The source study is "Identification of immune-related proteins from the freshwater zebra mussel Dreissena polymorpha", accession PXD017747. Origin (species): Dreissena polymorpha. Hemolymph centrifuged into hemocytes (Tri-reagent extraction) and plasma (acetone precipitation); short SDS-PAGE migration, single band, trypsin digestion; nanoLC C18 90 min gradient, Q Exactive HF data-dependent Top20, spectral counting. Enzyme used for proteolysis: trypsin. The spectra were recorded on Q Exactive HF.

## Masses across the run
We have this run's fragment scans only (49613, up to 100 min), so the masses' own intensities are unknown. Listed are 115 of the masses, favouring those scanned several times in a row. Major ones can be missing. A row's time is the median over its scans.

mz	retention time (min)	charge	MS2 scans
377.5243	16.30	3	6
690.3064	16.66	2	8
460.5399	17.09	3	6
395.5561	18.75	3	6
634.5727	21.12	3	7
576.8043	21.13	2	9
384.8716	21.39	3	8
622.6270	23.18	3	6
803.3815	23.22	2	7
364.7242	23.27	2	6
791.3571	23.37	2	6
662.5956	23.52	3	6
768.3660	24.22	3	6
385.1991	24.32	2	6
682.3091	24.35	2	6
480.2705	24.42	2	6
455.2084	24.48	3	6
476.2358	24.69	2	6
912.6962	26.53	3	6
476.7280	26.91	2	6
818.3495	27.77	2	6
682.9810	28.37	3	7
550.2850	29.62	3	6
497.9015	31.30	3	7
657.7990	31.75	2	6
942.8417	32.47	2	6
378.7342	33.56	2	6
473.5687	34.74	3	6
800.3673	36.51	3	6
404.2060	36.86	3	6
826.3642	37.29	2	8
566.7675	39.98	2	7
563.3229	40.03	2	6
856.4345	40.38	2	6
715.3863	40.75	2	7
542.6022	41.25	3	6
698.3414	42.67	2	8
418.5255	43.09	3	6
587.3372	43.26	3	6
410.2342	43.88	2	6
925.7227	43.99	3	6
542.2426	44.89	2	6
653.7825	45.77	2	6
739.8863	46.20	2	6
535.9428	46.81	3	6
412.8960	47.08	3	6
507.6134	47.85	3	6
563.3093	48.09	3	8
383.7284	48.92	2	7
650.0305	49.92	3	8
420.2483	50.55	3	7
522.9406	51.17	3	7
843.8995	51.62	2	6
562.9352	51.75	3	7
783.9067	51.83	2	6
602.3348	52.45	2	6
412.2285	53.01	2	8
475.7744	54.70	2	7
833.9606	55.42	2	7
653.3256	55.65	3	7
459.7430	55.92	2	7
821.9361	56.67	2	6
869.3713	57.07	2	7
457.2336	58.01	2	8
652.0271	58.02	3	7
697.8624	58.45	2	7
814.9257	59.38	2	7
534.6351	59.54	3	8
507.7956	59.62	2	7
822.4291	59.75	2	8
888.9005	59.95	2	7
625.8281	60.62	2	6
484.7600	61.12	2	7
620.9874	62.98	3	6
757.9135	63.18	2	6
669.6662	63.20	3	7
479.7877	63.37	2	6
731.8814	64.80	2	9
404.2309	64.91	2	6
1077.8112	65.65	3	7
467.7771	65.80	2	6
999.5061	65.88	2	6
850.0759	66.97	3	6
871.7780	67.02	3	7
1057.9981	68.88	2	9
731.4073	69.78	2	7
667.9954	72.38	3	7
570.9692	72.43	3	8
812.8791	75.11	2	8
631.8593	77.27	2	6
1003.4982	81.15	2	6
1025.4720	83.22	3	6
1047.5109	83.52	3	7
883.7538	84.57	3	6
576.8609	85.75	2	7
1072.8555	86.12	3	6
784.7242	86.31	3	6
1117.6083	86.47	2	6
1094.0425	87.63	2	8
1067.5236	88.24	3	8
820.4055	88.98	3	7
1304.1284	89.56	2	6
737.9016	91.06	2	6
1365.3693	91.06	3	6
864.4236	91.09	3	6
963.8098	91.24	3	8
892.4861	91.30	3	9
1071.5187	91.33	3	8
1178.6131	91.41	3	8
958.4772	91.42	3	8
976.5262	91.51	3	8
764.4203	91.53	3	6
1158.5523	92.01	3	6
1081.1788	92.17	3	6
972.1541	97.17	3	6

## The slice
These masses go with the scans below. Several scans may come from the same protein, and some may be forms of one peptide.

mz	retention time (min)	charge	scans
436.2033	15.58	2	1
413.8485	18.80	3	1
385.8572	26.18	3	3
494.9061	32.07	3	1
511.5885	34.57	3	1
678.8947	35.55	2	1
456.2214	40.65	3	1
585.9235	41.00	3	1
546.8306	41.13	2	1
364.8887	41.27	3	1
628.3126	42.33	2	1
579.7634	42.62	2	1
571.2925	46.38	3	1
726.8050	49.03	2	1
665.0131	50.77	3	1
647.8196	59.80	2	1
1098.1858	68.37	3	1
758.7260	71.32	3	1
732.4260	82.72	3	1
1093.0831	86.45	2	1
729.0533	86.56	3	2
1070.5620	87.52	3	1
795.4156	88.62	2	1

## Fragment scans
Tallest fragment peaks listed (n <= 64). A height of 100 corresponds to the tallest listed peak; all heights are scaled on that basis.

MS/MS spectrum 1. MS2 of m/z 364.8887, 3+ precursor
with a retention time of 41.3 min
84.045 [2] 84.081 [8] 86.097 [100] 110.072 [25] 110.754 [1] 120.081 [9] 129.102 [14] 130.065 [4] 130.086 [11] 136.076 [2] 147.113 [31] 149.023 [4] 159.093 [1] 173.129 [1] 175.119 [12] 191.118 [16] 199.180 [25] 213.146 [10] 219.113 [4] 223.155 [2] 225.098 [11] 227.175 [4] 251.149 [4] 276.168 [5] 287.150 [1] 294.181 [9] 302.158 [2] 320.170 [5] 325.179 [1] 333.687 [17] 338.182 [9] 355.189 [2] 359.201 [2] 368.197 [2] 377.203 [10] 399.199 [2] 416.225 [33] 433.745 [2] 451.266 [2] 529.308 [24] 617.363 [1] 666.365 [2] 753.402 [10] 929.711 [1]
Explained peaks: 86.10 (imm. L/I); 110.07 (imm. H); 175.12 (y1); 199.18 (a2); 223.16 (int(HL-28)); 225.10 (int(SH)); 227.18 (b2); 251.15 (int(HL)); 320.17 (int(LSH-18)); 333.69 (y6^2); 338.18 (int(LSH)); 359.20 (y3); 368.20 (y7-18^2); 377.20 (y7^2); 399.20 (y4-17); 416.23 (y4); 433.75 (y8^2); 451.27 (int(ILSH)); 529.31 (y5); 666.37 (y6); 753.40 (y7)
Candidates, best first:
  IILSHLGPSR, high
Source protein: Sulfotransferase domain-containing protein (DPMN_154542, A0A9D4J975)

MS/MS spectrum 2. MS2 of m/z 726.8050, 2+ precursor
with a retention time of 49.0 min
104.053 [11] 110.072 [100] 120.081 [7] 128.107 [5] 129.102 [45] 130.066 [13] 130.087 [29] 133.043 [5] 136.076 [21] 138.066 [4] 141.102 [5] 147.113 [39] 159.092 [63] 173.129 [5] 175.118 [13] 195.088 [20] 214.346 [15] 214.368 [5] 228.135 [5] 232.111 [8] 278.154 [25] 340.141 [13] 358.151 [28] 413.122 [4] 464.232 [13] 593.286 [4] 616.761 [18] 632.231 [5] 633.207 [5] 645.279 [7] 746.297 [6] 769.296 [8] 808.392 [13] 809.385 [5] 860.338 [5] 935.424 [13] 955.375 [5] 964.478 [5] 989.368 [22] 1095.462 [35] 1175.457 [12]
Explained peaks: 104.05 (imm. M); 110.07 (imm. H); 129.10 (y1-18); 130.09 (y1-17); 133.04 (imm. C(cam)); 136.08 (imm. Y); 147.11 (y1); 159.09 (imm. W); 195.09 (int(GH)); 228.14 (int(LN)); 278.15 (y2); 340.14 (b3-18); 358.15 (b3); 413.12 (int(HC[Carbamidomethyl]D)); 464.23 (y3); 616.76 (y9^2); 633.21 (b5); 645.28 (y10^2); 746.30 (b6); 860.34 (b7); 935.42 (y7); 989.37 (b8); 1095.46 (y8); 1175.46 (b9)
Candidates, best first:
  YGHC[Carbamidomethyl]DLNEWMK, high
Source protein: Metalloendopeptidase (DPMN_132826, A0A9D4FVU7)

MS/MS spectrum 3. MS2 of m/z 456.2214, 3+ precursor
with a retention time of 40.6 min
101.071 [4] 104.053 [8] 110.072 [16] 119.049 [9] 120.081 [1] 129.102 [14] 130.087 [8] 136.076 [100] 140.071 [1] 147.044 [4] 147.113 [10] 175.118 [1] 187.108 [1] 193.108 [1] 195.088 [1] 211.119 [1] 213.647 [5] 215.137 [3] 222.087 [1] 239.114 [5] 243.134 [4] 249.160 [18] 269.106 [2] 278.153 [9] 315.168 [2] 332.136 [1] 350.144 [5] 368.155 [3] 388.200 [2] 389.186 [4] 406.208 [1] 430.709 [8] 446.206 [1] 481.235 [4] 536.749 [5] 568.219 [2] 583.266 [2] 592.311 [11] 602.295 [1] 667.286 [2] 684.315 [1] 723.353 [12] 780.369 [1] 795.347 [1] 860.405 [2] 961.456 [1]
Explained peaks: 101.07 (imm. Q); 104.05 (imm. M); 110.07 (imm. H); 129.10 (y1-18); 130.09 (y1-17); 136.08 (imm. Y); 147.11 (y1); 187.11 (int(SV)); 211.12 (int(TH-28)); 215.14 (int(LE-28)); 239.11 (int(TH)); 243.13 (int(LE)); 249.16 (a2); 269.11 (int(HM)); 278.15 (y2); 315.17 (int(SVQ)); 350.14 (int(ETH-18)); 368.16 (int(ETH)); 388.20 (y3-18); 389.19 (y3-17); 406.21 (y3); 430.71 (y7^2); 446.21 (int(MSVQ)); 592.31 (y5); 602.30 (y10^2); 723.35 (y6); 860.41 (y7)
Candidates, best first:
  YLETHMSVQMK, high
Source protein: Uncharacterized protein (DPMN_184286, A0A9D4DIW3)

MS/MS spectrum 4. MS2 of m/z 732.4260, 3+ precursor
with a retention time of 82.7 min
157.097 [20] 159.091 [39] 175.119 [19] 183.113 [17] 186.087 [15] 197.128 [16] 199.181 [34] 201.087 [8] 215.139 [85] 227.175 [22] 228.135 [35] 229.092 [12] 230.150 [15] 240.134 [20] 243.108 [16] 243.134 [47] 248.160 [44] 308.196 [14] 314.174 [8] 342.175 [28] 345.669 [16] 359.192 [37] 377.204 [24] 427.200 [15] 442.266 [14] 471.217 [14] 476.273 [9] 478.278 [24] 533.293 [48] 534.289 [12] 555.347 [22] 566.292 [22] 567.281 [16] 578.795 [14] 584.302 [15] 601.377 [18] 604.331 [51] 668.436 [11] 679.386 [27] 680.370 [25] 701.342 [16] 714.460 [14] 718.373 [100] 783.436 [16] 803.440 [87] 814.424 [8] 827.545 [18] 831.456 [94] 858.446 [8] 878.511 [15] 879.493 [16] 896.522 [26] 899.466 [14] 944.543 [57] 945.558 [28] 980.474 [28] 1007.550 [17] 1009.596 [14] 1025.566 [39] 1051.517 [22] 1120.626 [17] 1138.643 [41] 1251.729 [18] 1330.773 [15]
Explained peaks: 157.10 (int(GV)); 186.09 (int(NA)); 199.18 (int(LI-28)); 201.09 (int(AE)); 215.14 (a2); 227.18 (int(LI)); 228.14 (int(IN)); 229.09 (int(NN)); 230.15 (y2-18); 243.11 (int(NAG)); 243.13 (b2); 248.16 (y2); 314.17 (int(AEL)); 342.18 (int(INN)); 359.19 (y3-18); 377.20 (y3); 442.27 (int(LKAE)); 476.27 (y4); 533.29 (y5); 566.29 (b5-18); 567.28 (b5-17); 584.30 (b5); 604.33 (y6); 679.39 (b6-18); 680.37 (b6-17); 701.34 (y7-17); 718.37 (y7); 814.42 (y8-17); 831.46 (y8); 878.51 (b8-18); 879.49 (b8-17); 896.52 (b8); 944.54 (y9); 1007.55 (b9-18); 1025.57 (b9); 1120.63 (b10-18); 1138.64 (b10); 1251.73 (b11)
Candidates, best first:
  ELINNLKAELLLLNAGVETK, high
Source protein: Uncharacterized protein (DPMN_184286, A0A9D4DIW3)

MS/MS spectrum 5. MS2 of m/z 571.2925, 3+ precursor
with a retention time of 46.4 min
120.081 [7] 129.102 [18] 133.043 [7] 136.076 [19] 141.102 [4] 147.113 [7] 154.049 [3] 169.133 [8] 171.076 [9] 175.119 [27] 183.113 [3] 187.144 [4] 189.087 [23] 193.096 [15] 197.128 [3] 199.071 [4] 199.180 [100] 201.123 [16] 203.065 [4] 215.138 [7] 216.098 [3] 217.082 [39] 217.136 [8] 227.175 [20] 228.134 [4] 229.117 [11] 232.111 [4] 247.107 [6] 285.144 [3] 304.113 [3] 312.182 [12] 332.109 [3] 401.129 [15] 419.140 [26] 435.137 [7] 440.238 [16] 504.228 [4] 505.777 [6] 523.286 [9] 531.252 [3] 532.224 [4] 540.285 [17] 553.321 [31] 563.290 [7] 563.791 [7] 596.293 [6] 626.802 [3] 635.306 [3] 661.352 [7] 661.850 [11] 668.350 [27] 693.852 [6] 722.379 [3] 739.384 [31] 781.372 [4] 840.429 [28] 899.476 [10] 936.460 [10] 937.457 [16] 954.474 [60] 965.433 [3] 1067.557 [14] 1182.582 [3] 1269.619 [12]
Explained peaks: 175.12 (y1); 183.11 (int(IS-18)); 189.09 (int(SE-28)); 199.07 (int(SE-18)); 199.18 (a2); 201.12 (int(IS)); 203.07 (int(SD)); 216.10 (int(NT)); 217.08 (int(SE)); 227.18 (b2); 228.13 (int(IN)); 229.12 (int(DI)); 304.11 (int(SES)); 312.18 (y2); 332.11 (int(ESD)); 419.14 (int(SESD)); 440.24 (y3); 553.32 (y4); 626.80 (y11-17^2); 635.31 (y11^2); 668.35 (y5); 739.38 (y6); 840.43 (y7); 936.46 (y8-18); 937.46 (y8-17); 954.47 (y8); 1067.56 (y9); 1182.58 (y10); 1269.62 (y11)
Candidates, best first:
  LISESDINTADIQHR, high
Source protein: SH3 domain-containing protein (DPMN_194384, A0A9D3XYY4)

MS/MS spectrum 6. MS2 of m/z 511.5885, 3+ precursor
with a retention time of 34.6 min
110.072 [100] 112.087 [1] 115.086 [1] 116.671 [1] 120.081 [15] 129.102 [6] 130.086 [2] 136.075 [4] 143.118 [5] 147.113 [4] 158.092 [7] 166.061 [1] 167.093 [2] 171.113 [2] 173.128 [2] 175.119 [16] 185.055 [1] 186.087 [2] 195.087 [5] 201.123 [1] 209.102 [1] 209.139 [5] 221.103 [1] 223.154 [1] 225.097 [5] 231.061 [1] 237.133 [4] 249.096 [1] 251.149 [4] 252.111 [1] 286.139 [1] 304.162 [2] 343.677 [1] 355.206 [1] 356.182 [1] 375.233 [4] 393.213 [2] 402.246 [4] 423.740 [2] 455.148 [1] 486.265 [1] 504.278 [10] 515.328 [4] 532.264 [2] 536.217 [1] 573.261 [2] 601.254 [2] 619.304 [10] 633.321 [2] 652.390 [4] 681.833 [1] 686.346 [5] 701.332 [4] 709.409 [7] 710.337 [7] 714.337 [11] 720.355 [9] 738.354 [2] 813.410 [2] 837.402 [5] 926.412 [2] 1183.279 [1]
Explained peaks: 112.09 (imm. R-17); 143.12 (a2); 158.09 (y1-17); 171.11 (b2); 175.12 (y1); 375.23 (y3); 486.27 (y4-18); 504.28 (y4); 619.30 (y5); 681.83 (y11^2); 686.35 (a6); 701.33 (y12-18^2); 710.34 (y12^2); 714.34 (b6); 720.36 (y6); 813.41 (b7)
Candidates, best first:
  LGEREEVTDESLR, high
Source protein: Uncharacterized protein (DPMN_058200, A0A9D4HF87)

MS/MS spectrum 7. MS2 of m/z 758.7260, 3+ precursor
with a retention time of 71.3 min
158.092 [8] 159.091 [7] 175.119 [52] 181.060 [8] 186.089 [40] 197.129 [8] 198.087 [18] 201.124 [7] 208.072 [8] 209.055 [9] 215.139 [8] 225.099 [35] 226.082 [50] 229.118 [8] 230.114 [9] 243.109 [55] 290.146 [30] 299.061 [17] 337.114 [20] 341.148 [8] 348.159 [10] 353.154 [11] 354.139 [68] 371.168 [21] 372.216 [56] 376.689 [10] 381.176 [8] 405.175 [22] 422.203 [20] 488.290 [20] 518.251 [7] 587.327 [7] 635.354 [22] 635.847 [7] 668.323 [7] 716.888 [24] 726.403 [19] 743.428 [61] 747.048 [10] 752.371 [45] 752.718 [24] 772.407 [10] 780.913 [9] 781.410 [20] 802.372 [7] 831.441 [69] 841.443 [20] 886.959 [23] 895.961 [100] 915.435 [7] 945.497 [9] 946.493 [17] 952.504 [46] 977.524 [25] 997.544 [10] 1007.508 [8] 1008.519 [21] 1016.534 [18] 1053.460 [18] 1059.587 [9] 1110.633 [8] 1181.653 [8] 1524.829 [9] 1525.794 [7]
Explained peaks: 158.09 (y1-17); 175.12 (y1); 186.09 (int(AN)); 201.12 (int(LD-28)); 225.10 (b2-18); 226.08 (b2-17); 229.12 (int(LD)); 230.11 (int(TQ)); 243.11 (b2); 353.15 (b3-18); 354.14 (b3-17); 371.17 (b3); 372.22 (y6^2); 635.35 (y11^2); 716.89 (y12^2); 726.40 (y6-17); 743.43 (y6); 752.72 (prec-18^3); 772.41 (y13-17^2); 780.91 (y13^2); 831.44 (y14^2); 886.96 (y15-18^2); 895.96 (y15^2); 952.50 (y16^2); 1016.53 (y17^2)
Candidates, best first:
  QNQIETQYANLLDLGNQRR, high
Source protein: SH3 domain-containing protein (DPMN_194384, A0A9D3XYY4)

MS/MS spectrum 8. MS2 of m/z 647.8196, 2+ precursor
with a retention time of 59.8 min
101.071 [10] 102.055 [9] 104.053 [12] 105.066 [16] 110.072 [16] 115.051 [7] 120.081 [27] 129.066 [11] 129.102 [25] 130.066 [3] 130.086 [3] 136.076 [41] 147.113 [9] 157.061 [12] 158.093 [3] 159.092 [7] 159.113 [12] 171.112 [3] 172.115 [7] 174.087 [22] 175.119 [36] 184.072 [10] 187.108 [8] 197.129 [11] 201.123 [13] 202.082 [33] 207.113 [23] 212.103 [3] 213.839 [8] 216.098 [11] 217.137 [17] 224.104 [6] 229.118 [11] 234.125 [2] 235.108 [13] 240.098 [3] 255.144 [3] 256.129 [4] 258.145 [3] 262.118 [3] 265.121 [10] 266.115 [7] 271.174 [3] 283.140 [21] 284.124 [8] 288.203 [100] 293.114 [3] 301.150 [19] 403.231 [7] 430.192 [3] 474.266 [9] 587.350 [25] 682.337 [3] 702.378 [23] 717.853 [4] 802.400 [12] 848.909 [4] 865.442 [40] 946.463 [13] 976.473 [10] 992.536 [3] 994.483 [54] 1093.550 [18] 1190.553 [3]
Explained peaks: 102.06 (imm. E); 136.08 (imm. Y); 158.09 (y1-17); 159.11 (int(SV-28)); 174.09 (a2); 175.12 (y1); 184.07 (b2-18); 187.11 (int(SV)); 201.12 (int(VE-28)); 202.08 (b2); 229.12 (int(VE)); 271.17 (y2-17); 283.14 (b3-18); 284.12 (b3-17); 288.20 (y2); 293.11 (int(EY)); 301.15 (b3); 403.23 (y3); 430.19 (b4); 474.27 (y4); 587.35 (y5); 702.38 (y6); 865.44 (y7); 976.47 (y8-18); 994.48 (y8); 1093.55 (y9)
Candidates, best first:
  NSVEYDIADIR, high
Source protein: Uncharacterized protein (DPMN_184286, A0A9D4DIW3)

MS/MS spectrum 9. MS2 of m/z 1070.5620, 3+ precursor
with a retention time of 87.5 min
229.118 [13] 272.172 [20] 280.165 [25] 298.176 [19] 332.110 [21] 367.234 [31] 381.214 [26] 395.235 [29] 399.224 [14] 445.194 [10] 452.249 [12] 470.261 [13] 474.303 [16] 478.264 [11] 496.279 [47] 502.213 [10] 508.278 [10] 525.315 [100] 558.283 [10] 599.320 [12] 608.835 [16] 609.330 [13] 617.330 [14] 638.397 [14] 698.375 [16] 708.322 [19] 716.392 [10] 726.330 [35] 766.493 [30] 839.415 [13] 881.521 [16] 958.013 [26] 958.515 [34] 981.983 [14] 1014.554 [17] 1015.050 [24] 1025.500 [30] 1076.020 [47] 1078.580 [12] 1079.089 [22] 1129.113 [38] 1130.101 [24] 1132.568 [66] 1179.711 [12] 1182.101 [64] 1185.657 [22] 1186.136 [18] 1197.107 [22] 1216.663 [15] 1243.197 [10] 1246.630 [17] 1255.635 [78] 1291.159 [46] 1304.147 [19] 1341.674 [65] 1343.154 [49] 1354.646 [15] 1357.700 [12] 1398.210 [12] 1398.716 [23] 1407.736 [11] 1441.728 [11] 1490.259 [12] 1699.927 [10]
Explained peaks: -
Candidates, best first: none found

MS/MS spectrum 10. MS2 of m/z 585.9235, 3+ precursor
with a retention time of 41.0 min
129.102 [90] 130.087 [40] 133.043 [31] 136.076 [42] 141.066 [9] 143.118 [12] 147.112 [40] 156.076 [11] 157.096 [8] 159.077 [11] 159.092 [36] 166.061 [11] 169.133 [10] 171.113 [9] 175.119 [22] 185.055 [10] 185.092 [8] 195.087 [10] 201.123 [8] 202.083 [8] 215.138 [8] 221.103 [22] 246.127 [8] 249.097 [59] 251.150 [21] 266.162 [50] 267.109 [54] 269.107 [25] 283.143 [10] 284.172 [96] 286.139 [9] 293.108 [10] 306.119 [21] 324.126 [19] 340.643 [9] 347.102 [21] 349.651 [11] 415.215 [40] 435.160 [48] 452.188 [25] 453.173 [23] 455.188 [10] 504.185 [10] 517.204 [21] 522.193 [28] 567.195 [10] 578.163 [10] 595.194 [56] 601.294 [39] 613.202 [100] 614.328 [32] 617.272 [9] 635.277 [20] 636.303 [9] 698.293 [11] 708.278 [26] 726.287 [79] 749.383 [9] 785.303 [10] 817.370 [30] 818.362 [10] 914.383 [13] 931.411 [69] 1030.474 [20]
Explained peaks: 129.10 (y1-18); 130.09 (y1-17); 133.04 (imm. C(cam)); 147.11 (y1); 159.09 (imm. W); 195.09 (int(HG)); 202.08 (int(NS)); 249.10 (b2-18); 266.16 (y2-18); 267.11 (b2); 269.11 (int(MH)); 284.17 (y2); 306.12 (b3-18); 324.13 (b3); 347.10 (int(GEC[Carbamidomethyl])); 415.22 (y3); 435.16 (b4-18); 453.17 (b4); 455.19 (int(WMH)); 517.20 (int(NSEW)); 595.19 (b5-18); 601.29 (y4); 613.20 (b5); 698.29 (a6); 708.28 (b6-18); 726.29 (b6); 817.37 (y6); 914.38 (y7-17); 931.41 (y7); 1030.47 (y8)
Candidates, best first:
  EHGEC[Carbamidomethyl]IVNSEWMHK, high
Source protein: Metalloendopeptidase (DPMN_132826, A0A9D4FVU7)

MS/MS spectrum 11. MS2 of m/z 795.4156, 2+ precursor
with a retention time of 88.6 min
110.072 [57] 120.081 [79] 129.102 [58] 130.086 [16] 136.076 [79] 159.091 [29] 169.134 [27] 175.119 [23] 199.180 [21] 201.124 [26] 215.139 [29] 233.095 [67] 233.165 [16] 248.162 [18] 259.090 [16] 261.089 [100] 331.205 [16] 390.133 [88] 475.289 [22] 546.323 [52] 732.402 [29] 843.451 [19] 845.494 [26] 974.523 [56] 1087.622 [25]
Explained peaks: 129.10 (y1-18); 130.09 (y1-17); 159.09 (imm. W); 201.12 (int(SL)); 233.10 (a2); 259.09 (int(EE)); 261.09 (b2); 390.13 (b3); 475.29 (y4); 546.32 (y5); 732.40 (y6); 845.49 (y7); 974.52 (y8); 1087.62 (y9)
Candidates, best first:
  MEEILELWASLQK, high
Source protein: SH3 domain-containing protein (DPMN_194384, A0A9D3XYY4)

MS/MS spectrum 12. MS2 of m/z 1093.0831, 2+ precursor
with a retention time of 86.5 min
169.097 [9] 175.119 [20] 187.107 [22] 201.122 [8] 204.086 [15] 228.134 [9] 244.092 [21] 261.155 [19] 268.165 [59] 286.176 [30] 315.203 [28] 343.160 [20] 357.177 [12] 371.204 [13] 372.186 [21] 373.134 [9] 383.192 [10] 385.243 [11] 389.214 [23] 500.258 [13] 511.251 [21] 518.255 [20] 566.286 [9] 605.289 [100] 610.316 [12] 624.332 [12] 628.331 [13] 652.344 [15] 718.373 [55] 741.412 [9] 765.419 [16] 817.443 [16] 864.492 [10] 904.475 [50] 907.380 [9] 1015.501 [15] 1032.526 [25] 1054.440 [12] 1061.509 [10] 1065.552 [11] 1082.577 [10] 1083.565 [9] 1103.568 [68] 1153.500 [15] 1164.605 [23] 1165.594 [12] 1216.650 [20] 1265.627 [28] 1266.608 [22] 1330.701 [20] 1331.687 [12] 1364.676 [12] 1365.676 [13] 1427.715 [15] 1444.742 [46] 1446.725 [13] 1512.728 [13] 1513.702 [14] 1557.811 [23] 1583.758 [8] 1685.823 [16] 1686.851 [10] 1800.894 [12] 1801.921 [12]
Explained peaks: 169.10 (b2-18); 187.11 (b2); 201.12 (int(IS)); 228.13 (int(IN)); 244.09 (int(DQ)); 261.16 (y2); 268.17 (b3-18); 286.18 (b3); 343.16 (int(VDQ)); 357.18 (int(DQI)); 371.20 (y3-18); 372.19 (y3-17); 385.24 (b4); 389.21 (y3); 518.26 (y4); 605.29 (y5); 610.32 (b6-18); 628.33 (b6); 718.37 (y6); 741.41 (b7); 817.44 (y7); 904.48 (y8); 1015.50 (y9-17); 1032.53 (y9); 1065.55 (b10-17); 1082.58 (b10); 1103.57 (y10); 1216.65 (y11); 1330.70 (y12); 1427.72 (y13-17); 1444.74 (y13); 1557.81 (y14); 1800.89 (y16)
Candidates, best first:
  VSVVDQINNLAQSVISEQNK, fairly high
Source protein: Uncharacterized protein (DPMN_184286, A0A9D4DIW3)

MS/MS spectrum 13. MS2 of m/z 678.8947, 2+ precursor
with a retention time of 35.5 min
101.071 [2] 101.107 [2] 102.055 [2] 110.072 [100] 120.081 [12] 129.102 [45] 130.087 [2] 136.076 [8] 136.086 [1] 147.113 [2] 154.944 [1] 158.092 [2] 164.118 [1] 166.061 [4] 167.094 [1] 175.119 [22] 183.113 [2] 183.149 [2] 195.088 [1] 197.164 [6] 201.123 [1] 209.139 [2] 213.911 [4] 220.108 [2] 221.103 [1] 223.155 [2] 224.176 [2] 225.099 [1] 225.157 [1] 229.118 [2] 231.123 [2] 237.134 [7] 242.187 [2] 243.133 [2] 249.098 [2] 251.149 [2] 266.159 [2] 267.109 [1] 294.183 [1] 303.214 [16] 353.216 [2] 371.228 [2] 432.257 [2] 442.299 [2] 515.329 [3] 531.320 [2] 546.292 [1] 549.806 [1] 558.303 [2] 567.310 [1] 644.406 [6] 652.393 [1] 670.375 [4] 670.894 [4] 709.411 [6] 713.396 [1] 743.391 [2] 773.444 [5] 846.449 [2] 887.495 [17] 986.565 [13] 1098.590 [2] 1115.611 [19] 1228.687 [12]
Explained peaks: 101.11 (a1); 102.06 (imm. E); 158.09 (y1-17); 175.12 (y1); 224.18 (b2-18); 225.16 (b2-17); 242.19 (b2); 303.21 (y2); 353.22 (b3-18); 371.23 (b3); 432.26 (y3); 531.32 (y4); 558.30 (y9^2); 567.31 (b5-17); 644.41 (y5); 670.38 (prec-17^2); 713.40 (b6); 773.44 (y6); 887.50 (y7); 986.57 (y8); 1098.59 (y9-17); 1115.61 (y9); 1228.69 (y10)
Candidates, best first:
  KLEVNELVEKR, high
Source protein: Uncharacterized protein (DPMN_184286, A0A9D4DIW3)

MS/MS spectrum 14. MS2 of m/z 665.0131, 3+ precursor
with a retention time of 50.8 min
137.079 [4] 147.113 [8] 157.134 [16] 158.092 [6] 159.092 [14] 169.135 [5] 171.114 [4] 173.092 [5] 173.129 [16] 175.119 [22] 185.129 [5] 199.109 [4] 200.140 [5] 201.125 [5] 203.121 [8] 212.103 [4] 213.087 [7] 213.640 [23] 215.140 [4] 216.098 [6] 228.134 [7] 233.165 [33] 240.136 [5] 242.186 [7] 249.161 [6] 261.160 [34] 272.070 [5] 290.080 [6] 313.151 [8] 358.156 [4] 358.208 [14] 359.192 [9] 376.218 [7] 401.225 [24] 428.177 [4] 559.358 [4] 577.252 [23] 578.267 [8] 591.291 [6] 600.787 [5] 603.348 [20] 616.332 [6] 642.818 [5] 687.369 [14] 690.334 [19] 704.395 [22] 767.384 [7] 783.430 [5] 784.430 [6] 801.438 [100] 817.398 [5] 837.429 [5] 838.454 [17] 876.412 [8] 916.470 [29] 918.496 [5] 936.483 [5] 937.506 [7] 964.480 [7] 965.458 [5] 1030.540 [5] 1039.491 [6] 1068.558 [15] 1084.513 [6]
Explained peaks: 147.11 (y1); 171.11 (int(PT-28)); 173.09 (int(TA)); 199.11 (int(PT)); 200.14 (int(NL-28)); 213.09 (int(DP)); 216.10 (int(TN)); 228.13 (int(NL)); 242.19 (b2); 313.15 (int(PTN)); 358.21 (y3-18); 359.19 (y3-17); 376.22 (y3); 401.23 (y7^2); 428.18 (int(DPTN)); 603.35 (y5); 616.33 (b6); 687.37 (b7); 704.40 (y6); 783.43 (y7-18); 784.43 (y7-17); 801.44 (y7); 817.40 (y15-17^2); 876.41 (y16^2); 916.47 (y8); 936.48 (a9); 964.48 (b9)
Candidates, best first:
  LKTASDANYLDPTNLQTK, high
Source protein: SH3 domain-containing protein (DPMN_194384, A0A9D3XYY4)

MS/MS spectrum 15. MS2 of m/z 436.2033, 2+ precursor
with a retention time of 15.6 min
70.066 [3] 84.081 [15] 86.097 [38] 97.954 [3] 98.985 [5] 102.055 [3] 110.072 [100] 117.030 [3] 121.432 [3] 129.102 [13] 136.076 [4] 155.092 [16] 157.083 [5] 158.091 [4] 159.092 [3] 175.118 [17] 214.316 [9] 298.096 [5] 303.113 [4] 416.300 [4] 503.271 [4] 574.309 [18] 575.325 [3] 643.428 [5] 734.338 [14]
Explained peaks: 110.07 (imm. H); 158.09 (y1-17); 159.09 (imm. W); 175.12 (y1); 298.10 (b2); 303.11 (int(C[Carbamidomethyl]AA)); 503.27 (y4); 574.31 (y5); 734.34 (y6)
Candidates, best first:
  HC[Carbamidomethyl]AAWAR, high
Source protein: Metalloendopeptidase (DPMN_132826, A0A9D4FVU7)

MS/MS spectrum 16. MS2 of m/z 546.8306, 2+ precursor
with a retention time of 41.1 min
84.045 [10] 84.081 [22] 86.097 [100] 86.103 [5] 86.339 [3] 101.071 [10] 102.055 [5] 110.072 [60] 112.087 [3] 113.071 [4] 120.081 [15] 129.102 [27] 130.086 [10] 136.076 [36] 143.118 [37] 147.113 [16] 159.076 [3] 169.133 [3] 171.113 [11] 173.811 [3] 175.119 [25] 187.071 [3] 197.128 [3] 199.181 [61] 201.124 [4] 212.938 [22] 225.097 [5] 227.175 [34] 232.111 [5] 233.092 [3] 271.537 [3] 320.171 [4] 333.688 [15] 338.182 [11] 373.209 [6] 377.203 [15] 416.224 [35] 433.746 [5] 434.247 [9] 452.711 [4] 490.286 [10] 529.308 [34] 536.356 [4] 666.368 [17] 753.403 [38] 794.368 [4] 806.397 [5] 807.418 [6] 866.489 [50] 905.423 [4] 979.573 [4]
The same neutral mass as scan 1, in a different charge state and at about the same time. Recurring here: that scan's y1, y4, y5, y6, y6^2, y7, y7^2 and y8^2.
Explained peaks: 86.10 (imm. L/I); 110.07 (imm. H); 112.09 (imm. R-17); 143.12 (int(LG-28)); 171.11 (int(LG)); 175.12 (y1); 199.18 (a2); 201.12 (int(LS)); 225.10 (int(SH)); 227.18 (b2); 320.17 (int(LSH-18)); 333.69 (y6^2); 338.18 (int(LSH)); 377.20 (y7^2); 416.22 (y4); 433.75 (y8^2); 490.29 (y9^2); 529.31 (y5); 666.37 (y6); 753.40 (y7); 866.49 (y8); 979.57 (y9)
Candidates, best first:
  IILSHLGPSR, high
Source protein: Sulfotransferase domain-containing protein (DPMN_154542, A0A9D4J975)

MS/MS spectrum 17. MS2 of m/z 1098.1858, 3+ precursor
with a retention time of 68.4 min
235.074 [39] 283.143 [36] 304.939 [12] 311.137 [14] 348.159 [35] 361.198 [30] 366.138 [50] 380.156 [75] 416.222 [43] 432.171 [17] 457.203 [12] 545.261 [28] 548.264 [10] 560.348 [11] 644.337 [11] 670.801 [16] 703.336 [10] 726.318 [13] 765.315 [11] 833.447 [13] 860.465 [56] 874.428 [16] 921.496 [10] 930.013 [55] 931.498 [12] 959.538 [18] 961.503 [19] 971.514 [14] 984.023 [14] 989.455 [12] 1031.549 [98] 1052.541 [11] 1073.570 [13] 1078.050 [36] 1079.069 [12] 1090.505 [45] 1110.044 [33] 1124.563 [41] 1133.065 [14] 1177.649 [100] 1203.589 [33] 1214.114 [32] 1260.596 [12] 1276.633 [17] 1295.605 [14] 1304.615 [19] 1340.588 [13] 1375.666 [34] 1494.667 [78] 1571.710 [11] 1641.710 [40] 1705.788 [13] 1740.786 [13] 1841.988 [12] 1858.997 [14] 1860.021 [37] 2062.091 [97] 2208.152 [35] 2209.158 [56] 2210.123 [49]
Explained peaks: -
Candidates, best first: unassigned

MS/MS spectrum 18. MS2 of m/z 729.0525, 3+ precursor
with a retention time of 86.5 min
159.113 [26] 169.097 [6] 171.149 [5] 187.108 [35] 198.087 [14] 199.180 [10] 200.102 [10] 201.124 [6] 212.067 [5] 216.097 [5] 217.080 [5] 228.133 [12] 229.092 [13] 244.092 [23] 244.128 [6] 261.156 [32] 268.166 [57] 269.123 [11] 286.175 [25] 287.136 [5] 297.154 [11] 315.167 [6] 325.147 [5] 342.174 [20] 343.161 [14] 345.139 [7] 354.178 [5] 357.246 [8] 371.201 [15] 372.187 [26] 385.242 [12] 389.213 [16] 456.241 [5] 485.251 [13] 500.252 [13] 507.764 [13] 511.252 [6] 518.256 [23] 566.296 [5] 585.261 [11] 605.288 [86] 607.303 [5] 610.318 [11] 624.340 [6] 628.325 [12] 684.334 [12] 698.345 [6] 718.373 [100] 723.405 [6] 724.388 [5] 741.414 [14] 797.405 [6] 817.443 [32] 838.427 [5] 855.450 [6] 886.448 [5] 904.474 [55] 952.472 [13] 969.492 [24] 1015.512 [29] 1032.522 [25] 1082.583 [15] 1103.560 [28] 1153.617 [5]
The same neutral mass as scan 12, in a different charge state and at about the same time. The peaks in common include scan 12's y3, y4, y5, y6, y7, y8, y9 and y10.
Explained peaks: 159.11 (a2); 169.10 (b2-18); 187.11 (b2); 198.09 (int(QS-18)); 200.10 (int(AQ)); 201.12 (int(IS)); 216.10 (int(QS)); 217.08 (int(SE)); 228.13 (int(IN)); 229.09 (int(NN)); 244.09 (int(DQ)); 244.13 (y2-17); 261.16 (y2); 268.17 (b3-18); 269.12 (int(AQS-18)); 286.18 (b3); 287.14 (int(AQS)); 297.15 (int(QSV-18)); 315.17 (int(QSV)); 342.17 (int(INN)); 343.16 (int(VDQ)); 345.14 (int(SEQ)); 371.20 (y3-18); 372.19 (y3-17); 385.24 (b4); 389.21 (y3); 456.24 (int(VDQI)); 500.25 (y4-18); 507.76 (y9-18^2); 518.26 (y4); 605.29 (y5); 610.32 (b6-18); 628.33 (b6); 718.37 (y6); 723.41 (b7-18); 724.39 (b7-17); 741.41 (b7); 817.44 (y7); 838.43 (b8-17); 855.45 (b8); 904.47 (y8); 952.47 (b9-17); 969.49 (b9); 1015.51 (y9-17); 1032.52 (y9); 1082.58 (b10); 1103.56 (y10); 1153.62 (b11)
Candidates, best first:
  VSVVDQINNLAQSVISEQNK, high
Source protein: Uncharacterized protein (DPMN_184286, A0A9D4DIW3)

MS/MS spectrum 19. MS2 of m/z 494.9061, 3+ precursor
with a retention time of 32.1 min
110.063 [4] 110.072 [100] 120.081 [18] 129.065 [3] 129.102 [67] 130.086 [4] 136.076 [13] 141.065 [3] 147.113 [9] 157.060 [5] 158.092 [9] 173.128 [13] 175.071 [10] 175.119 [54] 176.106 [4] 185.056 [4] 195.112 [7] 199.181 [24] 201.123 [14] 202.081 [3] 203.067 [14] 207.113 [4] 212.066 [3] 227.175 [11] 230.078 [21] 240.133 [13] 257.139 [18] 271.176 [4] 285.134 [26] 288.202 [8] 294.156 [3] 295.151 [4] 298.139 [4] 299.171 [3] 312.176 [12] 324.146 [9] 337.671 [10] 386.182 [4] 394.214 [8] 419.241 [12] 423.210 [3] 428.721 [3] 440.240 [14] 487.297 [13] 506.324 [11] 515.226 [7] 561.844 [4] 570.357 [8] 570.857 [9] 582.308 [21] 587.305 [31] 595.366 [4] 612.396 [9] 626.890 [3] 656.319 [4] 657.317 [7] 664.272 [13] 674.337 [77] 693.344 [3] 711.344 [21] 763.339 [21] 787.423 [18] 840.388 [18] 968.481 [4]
Explained peaks: 110.07 (imm. H); 120.08 (imm. F); 136.08 (imm. Y); 158.09 (y1-17); 175.12 (y1); 257.14 (a2); 271.18 (y2-17); 285.13 (b2); 288.20 (y2); 386.18 (b3); 419.24 (y3); 515.23 (b4); 582.31 (y4); 693.34 (y5-18); 711.34 (y5); 840.39 (y6); 968.48 (y7)
Candidates, best first:
  HFTEKEEYMIR, high
Source protein: Metalloendopeptidase (DPMN_132826, A0A9D4FVU7)

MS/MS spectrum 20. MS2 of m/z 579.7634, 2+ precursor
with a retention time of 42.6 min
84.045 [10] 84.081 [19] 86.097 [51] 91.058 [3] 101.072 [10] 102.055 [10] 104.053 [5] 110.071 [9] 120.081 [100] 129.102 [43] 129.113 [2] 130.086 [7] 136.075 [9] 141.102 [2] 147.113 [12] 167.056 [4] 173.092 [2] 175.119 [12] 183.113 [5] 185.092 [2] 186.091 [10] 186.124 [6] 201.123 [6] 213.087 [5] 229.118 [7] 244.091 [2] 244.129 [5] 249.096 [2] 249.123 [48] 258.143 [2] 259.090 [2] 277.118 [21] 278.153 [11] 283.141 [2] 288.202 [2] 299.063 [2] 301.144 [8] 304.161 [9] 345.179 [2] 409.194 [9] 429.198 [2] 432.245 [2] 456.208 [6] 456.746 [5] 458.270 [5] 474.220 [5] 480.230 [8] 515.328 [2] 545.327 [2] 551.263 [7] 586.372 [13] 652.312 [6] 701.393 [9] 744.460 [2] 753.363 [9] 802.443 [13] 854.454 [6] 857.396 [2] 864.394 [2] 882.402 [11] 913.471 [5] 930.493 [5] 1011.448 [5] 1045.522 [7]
Explained peaks: 84.05 (imm. E-18); 84.08 (imm. K-17); 102.06 (imm. E); 104.05 (imm. M); 120.08 (imm. F); 129.10 (y1-18); 130.09 (y1-17); 147.11 (y1); 173.09 (int(TA)); 244.13 (int(TAA)); 249.12 (a2); 259.09 (int(EE)); 277.12 (b2); 278.15 (y2); 345.18 (int(TTAA)); 409.19 (y3); 480.23 (y4); 551.26 (y5); 652.31 (y6); 753.36 (y7); 864.39 (y8-18); 882.40 (y8); 1011.45 (y9)
Candidates, best first:
  FEETTAAMMK, high
Source protein: Uncharacterized protein (DPMN_184286, A0A9D4DIW3)

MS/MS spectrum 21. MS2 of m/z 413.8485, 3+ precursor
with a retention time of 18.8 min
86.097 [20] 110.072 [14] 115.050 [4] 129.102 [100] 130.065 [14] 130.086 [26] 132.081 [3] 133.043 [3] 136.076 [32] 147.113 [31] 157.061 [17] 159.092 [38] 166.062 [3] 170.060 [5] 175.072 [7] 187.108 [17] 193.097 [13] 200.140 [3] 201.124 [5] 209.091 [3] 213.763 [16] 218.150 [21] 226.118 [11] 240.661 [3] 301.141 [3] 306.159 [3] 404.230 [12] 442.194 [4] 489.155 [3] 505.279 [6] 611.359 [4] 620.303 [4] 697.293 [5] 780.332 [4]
Explained peaks: 129.10 (y1-18); 130.09 (y1-17); 133.04 (imm. C(cam)); 147.11 (y1); 159.09 (imm. W); 175.07 (a2); 200.14 (y2-18); 201.12 (y2-17); 218.15 (y2); 404.23 (y3); 442.19 (b4-18); 505.28 (y4); 620.30 (y5); 780.33 (y6)
Candidates, best first:
  SDKEC[Carbamidomethyl]DTWAK, high
Source protein: Metalloendopeptidase (DPMN_132826, A0A9D4FVU7)

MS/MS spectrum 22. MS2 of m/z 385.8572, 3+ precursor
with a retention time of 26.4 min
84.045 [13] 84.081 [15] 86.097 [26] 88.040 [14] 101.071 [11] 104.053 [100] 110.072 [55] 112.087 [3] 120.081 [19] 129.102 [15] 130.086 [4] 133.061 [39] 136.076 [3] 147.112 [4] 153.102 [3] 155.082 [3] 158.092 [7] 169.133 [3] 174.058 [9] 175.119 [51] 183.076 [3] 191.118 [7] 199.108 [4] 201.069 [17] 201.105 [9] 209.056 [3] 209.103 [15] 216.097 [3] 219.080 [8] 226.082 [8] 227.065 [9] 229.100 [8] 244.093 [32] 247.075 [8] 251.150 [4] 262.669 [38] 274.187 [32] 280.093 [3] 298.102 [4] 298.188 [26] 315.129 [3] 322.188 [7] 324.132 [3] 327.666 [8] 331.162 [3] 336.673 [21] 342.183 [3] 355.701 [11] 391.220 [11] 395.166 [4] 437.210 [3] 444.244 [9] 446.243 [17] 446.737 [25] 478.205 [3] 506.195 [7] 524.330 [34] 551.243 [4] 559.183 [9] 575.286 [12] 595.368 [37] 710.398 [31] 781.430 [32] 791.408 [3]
Explained peaks: 84.05 (imm. Q-17); 86.10 (imm. L/I); 88.04 (imm. D); 101.07 (imm. Q); 104.05 (imm. M); 110.07 (imm. H); 112.09 (imm. R-17); 158.09 (y1-17); 175.12 (y1); 209.10 (int(AH)); 216.10 (int(DQ-28)); 219.08 (a2); 244.09 (int(DQ)); 247.08 (b2); 251.15 (int(HI)); 262.67 (y4^2); 274.19 (y2); 298.19 (y5^2); 315.13 (int(DQA)); 322.19 (int(AHI)); 324.13 (int(DAH)); 355.70 (y6^2); 391.22 (y7^2); 395.17 (int(ADAH)); 446.24 (y8-18^2); 446.74 (y8-17^2); 524.33 (y4); 595.37 (y5); 710.40 (y6); 781.43 (y7)
Candidates, best first:
  MDQADAHIVR, high
Source protein: Uncharacterized protein (DPMN_184286, A0A9D4DIW3)

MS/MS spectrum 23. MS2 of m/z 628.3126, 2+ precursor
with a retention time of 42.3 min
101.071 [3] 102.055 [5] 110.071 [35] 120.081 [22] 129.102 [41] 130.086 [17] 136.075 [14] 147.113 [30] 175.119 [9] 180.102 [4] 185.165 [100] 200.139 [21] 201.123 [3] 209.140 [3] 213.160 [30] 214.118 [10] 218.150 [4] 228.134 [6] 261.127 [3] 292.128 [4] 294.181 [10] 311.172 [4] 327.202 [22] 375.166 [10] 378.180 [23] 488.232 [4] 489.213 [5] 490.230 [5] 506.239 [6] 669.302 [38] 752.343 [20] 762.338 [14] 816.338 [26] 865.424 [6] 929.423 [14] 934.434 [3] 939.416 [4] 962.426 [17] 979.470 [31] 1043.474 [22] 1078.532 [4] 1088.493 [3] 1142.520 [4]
Explained peaks: 101.07 (imm. Q); 129.10 (y1-18); 130.09 (y1-17); 136.08 (imm. Y); 147.11 (y1); 185.17 (a2); 200.14 (y2-18); 201.12 (y2-17); 213.16 (b2); 214.12 (int(VN)); 218.15 (y2); 228.13 (int(NL)); 261.13 (int(LM[Oxidation])); 292.13 (int(YQ)); 327.20 (b3); 378.18 (y3); 488.23 (y4-18); 489.21 (y4-17); 506.24 (y4); 669.30 (y5); 752.34 (y6-64); 816.34 (y6); 865.42 (y7-64); 929.42 (y7); 979.47 (y8-64); 1078.53 (y9-64)
Candidates, best first:
  IVNLM[Oxidation]YQC[Carbamidomethyl]AK, high
Source protein: Metalloendopeptidase (DPMN_132826, A0A9D4FVU7)

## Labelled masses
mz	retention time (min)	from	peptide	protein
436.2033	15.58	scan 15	HC[Carbamidomethyl]AAWAR	Metalloendopeptidase (A0A9D4FVU7)
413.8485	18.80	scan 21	SDKEC[Carbamidomethyl]DTWAK	Metalloendopeptidase (A0A9D4FVU7)
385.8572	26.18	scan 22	MDQADAHIVR	Uncharacterized protein (A0A9D4DIW3)
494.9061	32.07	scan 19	HFTEKEEYMIR	Metalloendopeptidase (A0A9D4FVU7)
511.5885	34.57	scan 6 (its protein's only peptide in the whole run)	LGEREEVTDESLR	Uncharacterized protein (A0A9D4HF87) (rests on one peptide)
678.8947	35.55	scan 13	KLEVNELVEKR	Uncharacterized protein (A0A9D4DIW3)
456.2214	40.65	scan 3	YLETHMSVQMK	Uncharacterized protein (A0A9D4DIW3)
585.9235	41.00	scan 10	EHGEC[Carbamidomethyl]IVNSEWMHK	Metalloendopeptidase (A0A9D4FVU7)
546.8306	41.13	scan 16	IILSHLGPSR	Sulfotransferase domain-containing protein (A0A9D4J975)
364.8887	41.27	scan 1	IILSHLGPSR	Sulfotransferase domain-containing protein (A0A9D4J975)
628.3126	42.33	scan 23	IVNLM[Oxidation]YQC[Carbamidomethyl]AK	Metalloendopeptidase (A0A9D4FVU7)
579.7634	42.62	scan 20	FEETTAAMMK	Uncharacterized protein (A0A9D4DIW3)
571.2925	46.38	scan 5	LISESDINTADIQHR	SH3 domain-containing protein (A0A9D3XYY4)
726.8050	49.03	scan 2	YGHC[Carbamidomethyl]DLNEWMK	Metalloendopeptidase (A0A9D4FVU7)
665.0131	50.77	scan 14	LKTASDANYLDPTNLQTK	SH3 domain-containing protein (A0A9D3XYY4)
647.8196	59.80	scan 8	NSVEYDIADIR	Uncharacterized protein (A0A9D4DIW3)
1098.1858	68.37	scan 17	unlabelled	-
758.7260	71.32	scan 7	QNQIETQYANLLDLGNQRR	SH3 domain-containing protein (A0A9D3XYY4)
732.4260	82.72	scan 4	ELINNLKAELLLLNAGVETK	Uncharacterized protein (A0A9D4DIW3)
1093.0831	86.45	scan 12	VSVVDQINNLAQSVISEQNK	Uncharacterized protein (A0A9D4DIW3)
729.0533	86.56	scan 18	VSVVDQINNLAQSVISEQNK	Uncharacterized protein (A0A9D4DIW3)
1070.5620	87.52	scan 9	unlabelled	-
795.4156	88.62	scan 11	MEEILELWASLQK	SH3 domain-containing protein (A0A9D3XYY4)

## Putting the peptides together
- Scans 2, 10, 15, 19, 21 and 23: 6 peptides of Metalloendopeptidase (DPMN_132826, A0A9D4FVU7). These scans cover residues 144-154, 314-323, 424-437, 629-649 and 689-695 of its 758 residues.
- Scans 3, 4, 8, 12, 13, 18, 20 and 22: 7 peptides of Uncharacterized protein (DPMN_184286, A0A9D4DIW3). These scans cover residues 40-50, 160-169, 182-201, 212-222, 226-245, 270-280 and 297-306 of its 615 residues.
- Scans 5, 7, 11 and 14: 4 peptides of SH3 domain-containing protein (DPMN_194384, A0A9D3XYY4). These scans cover residues 196-213, 256-268, 656-674 and 1481-1495 of its 1925 residues.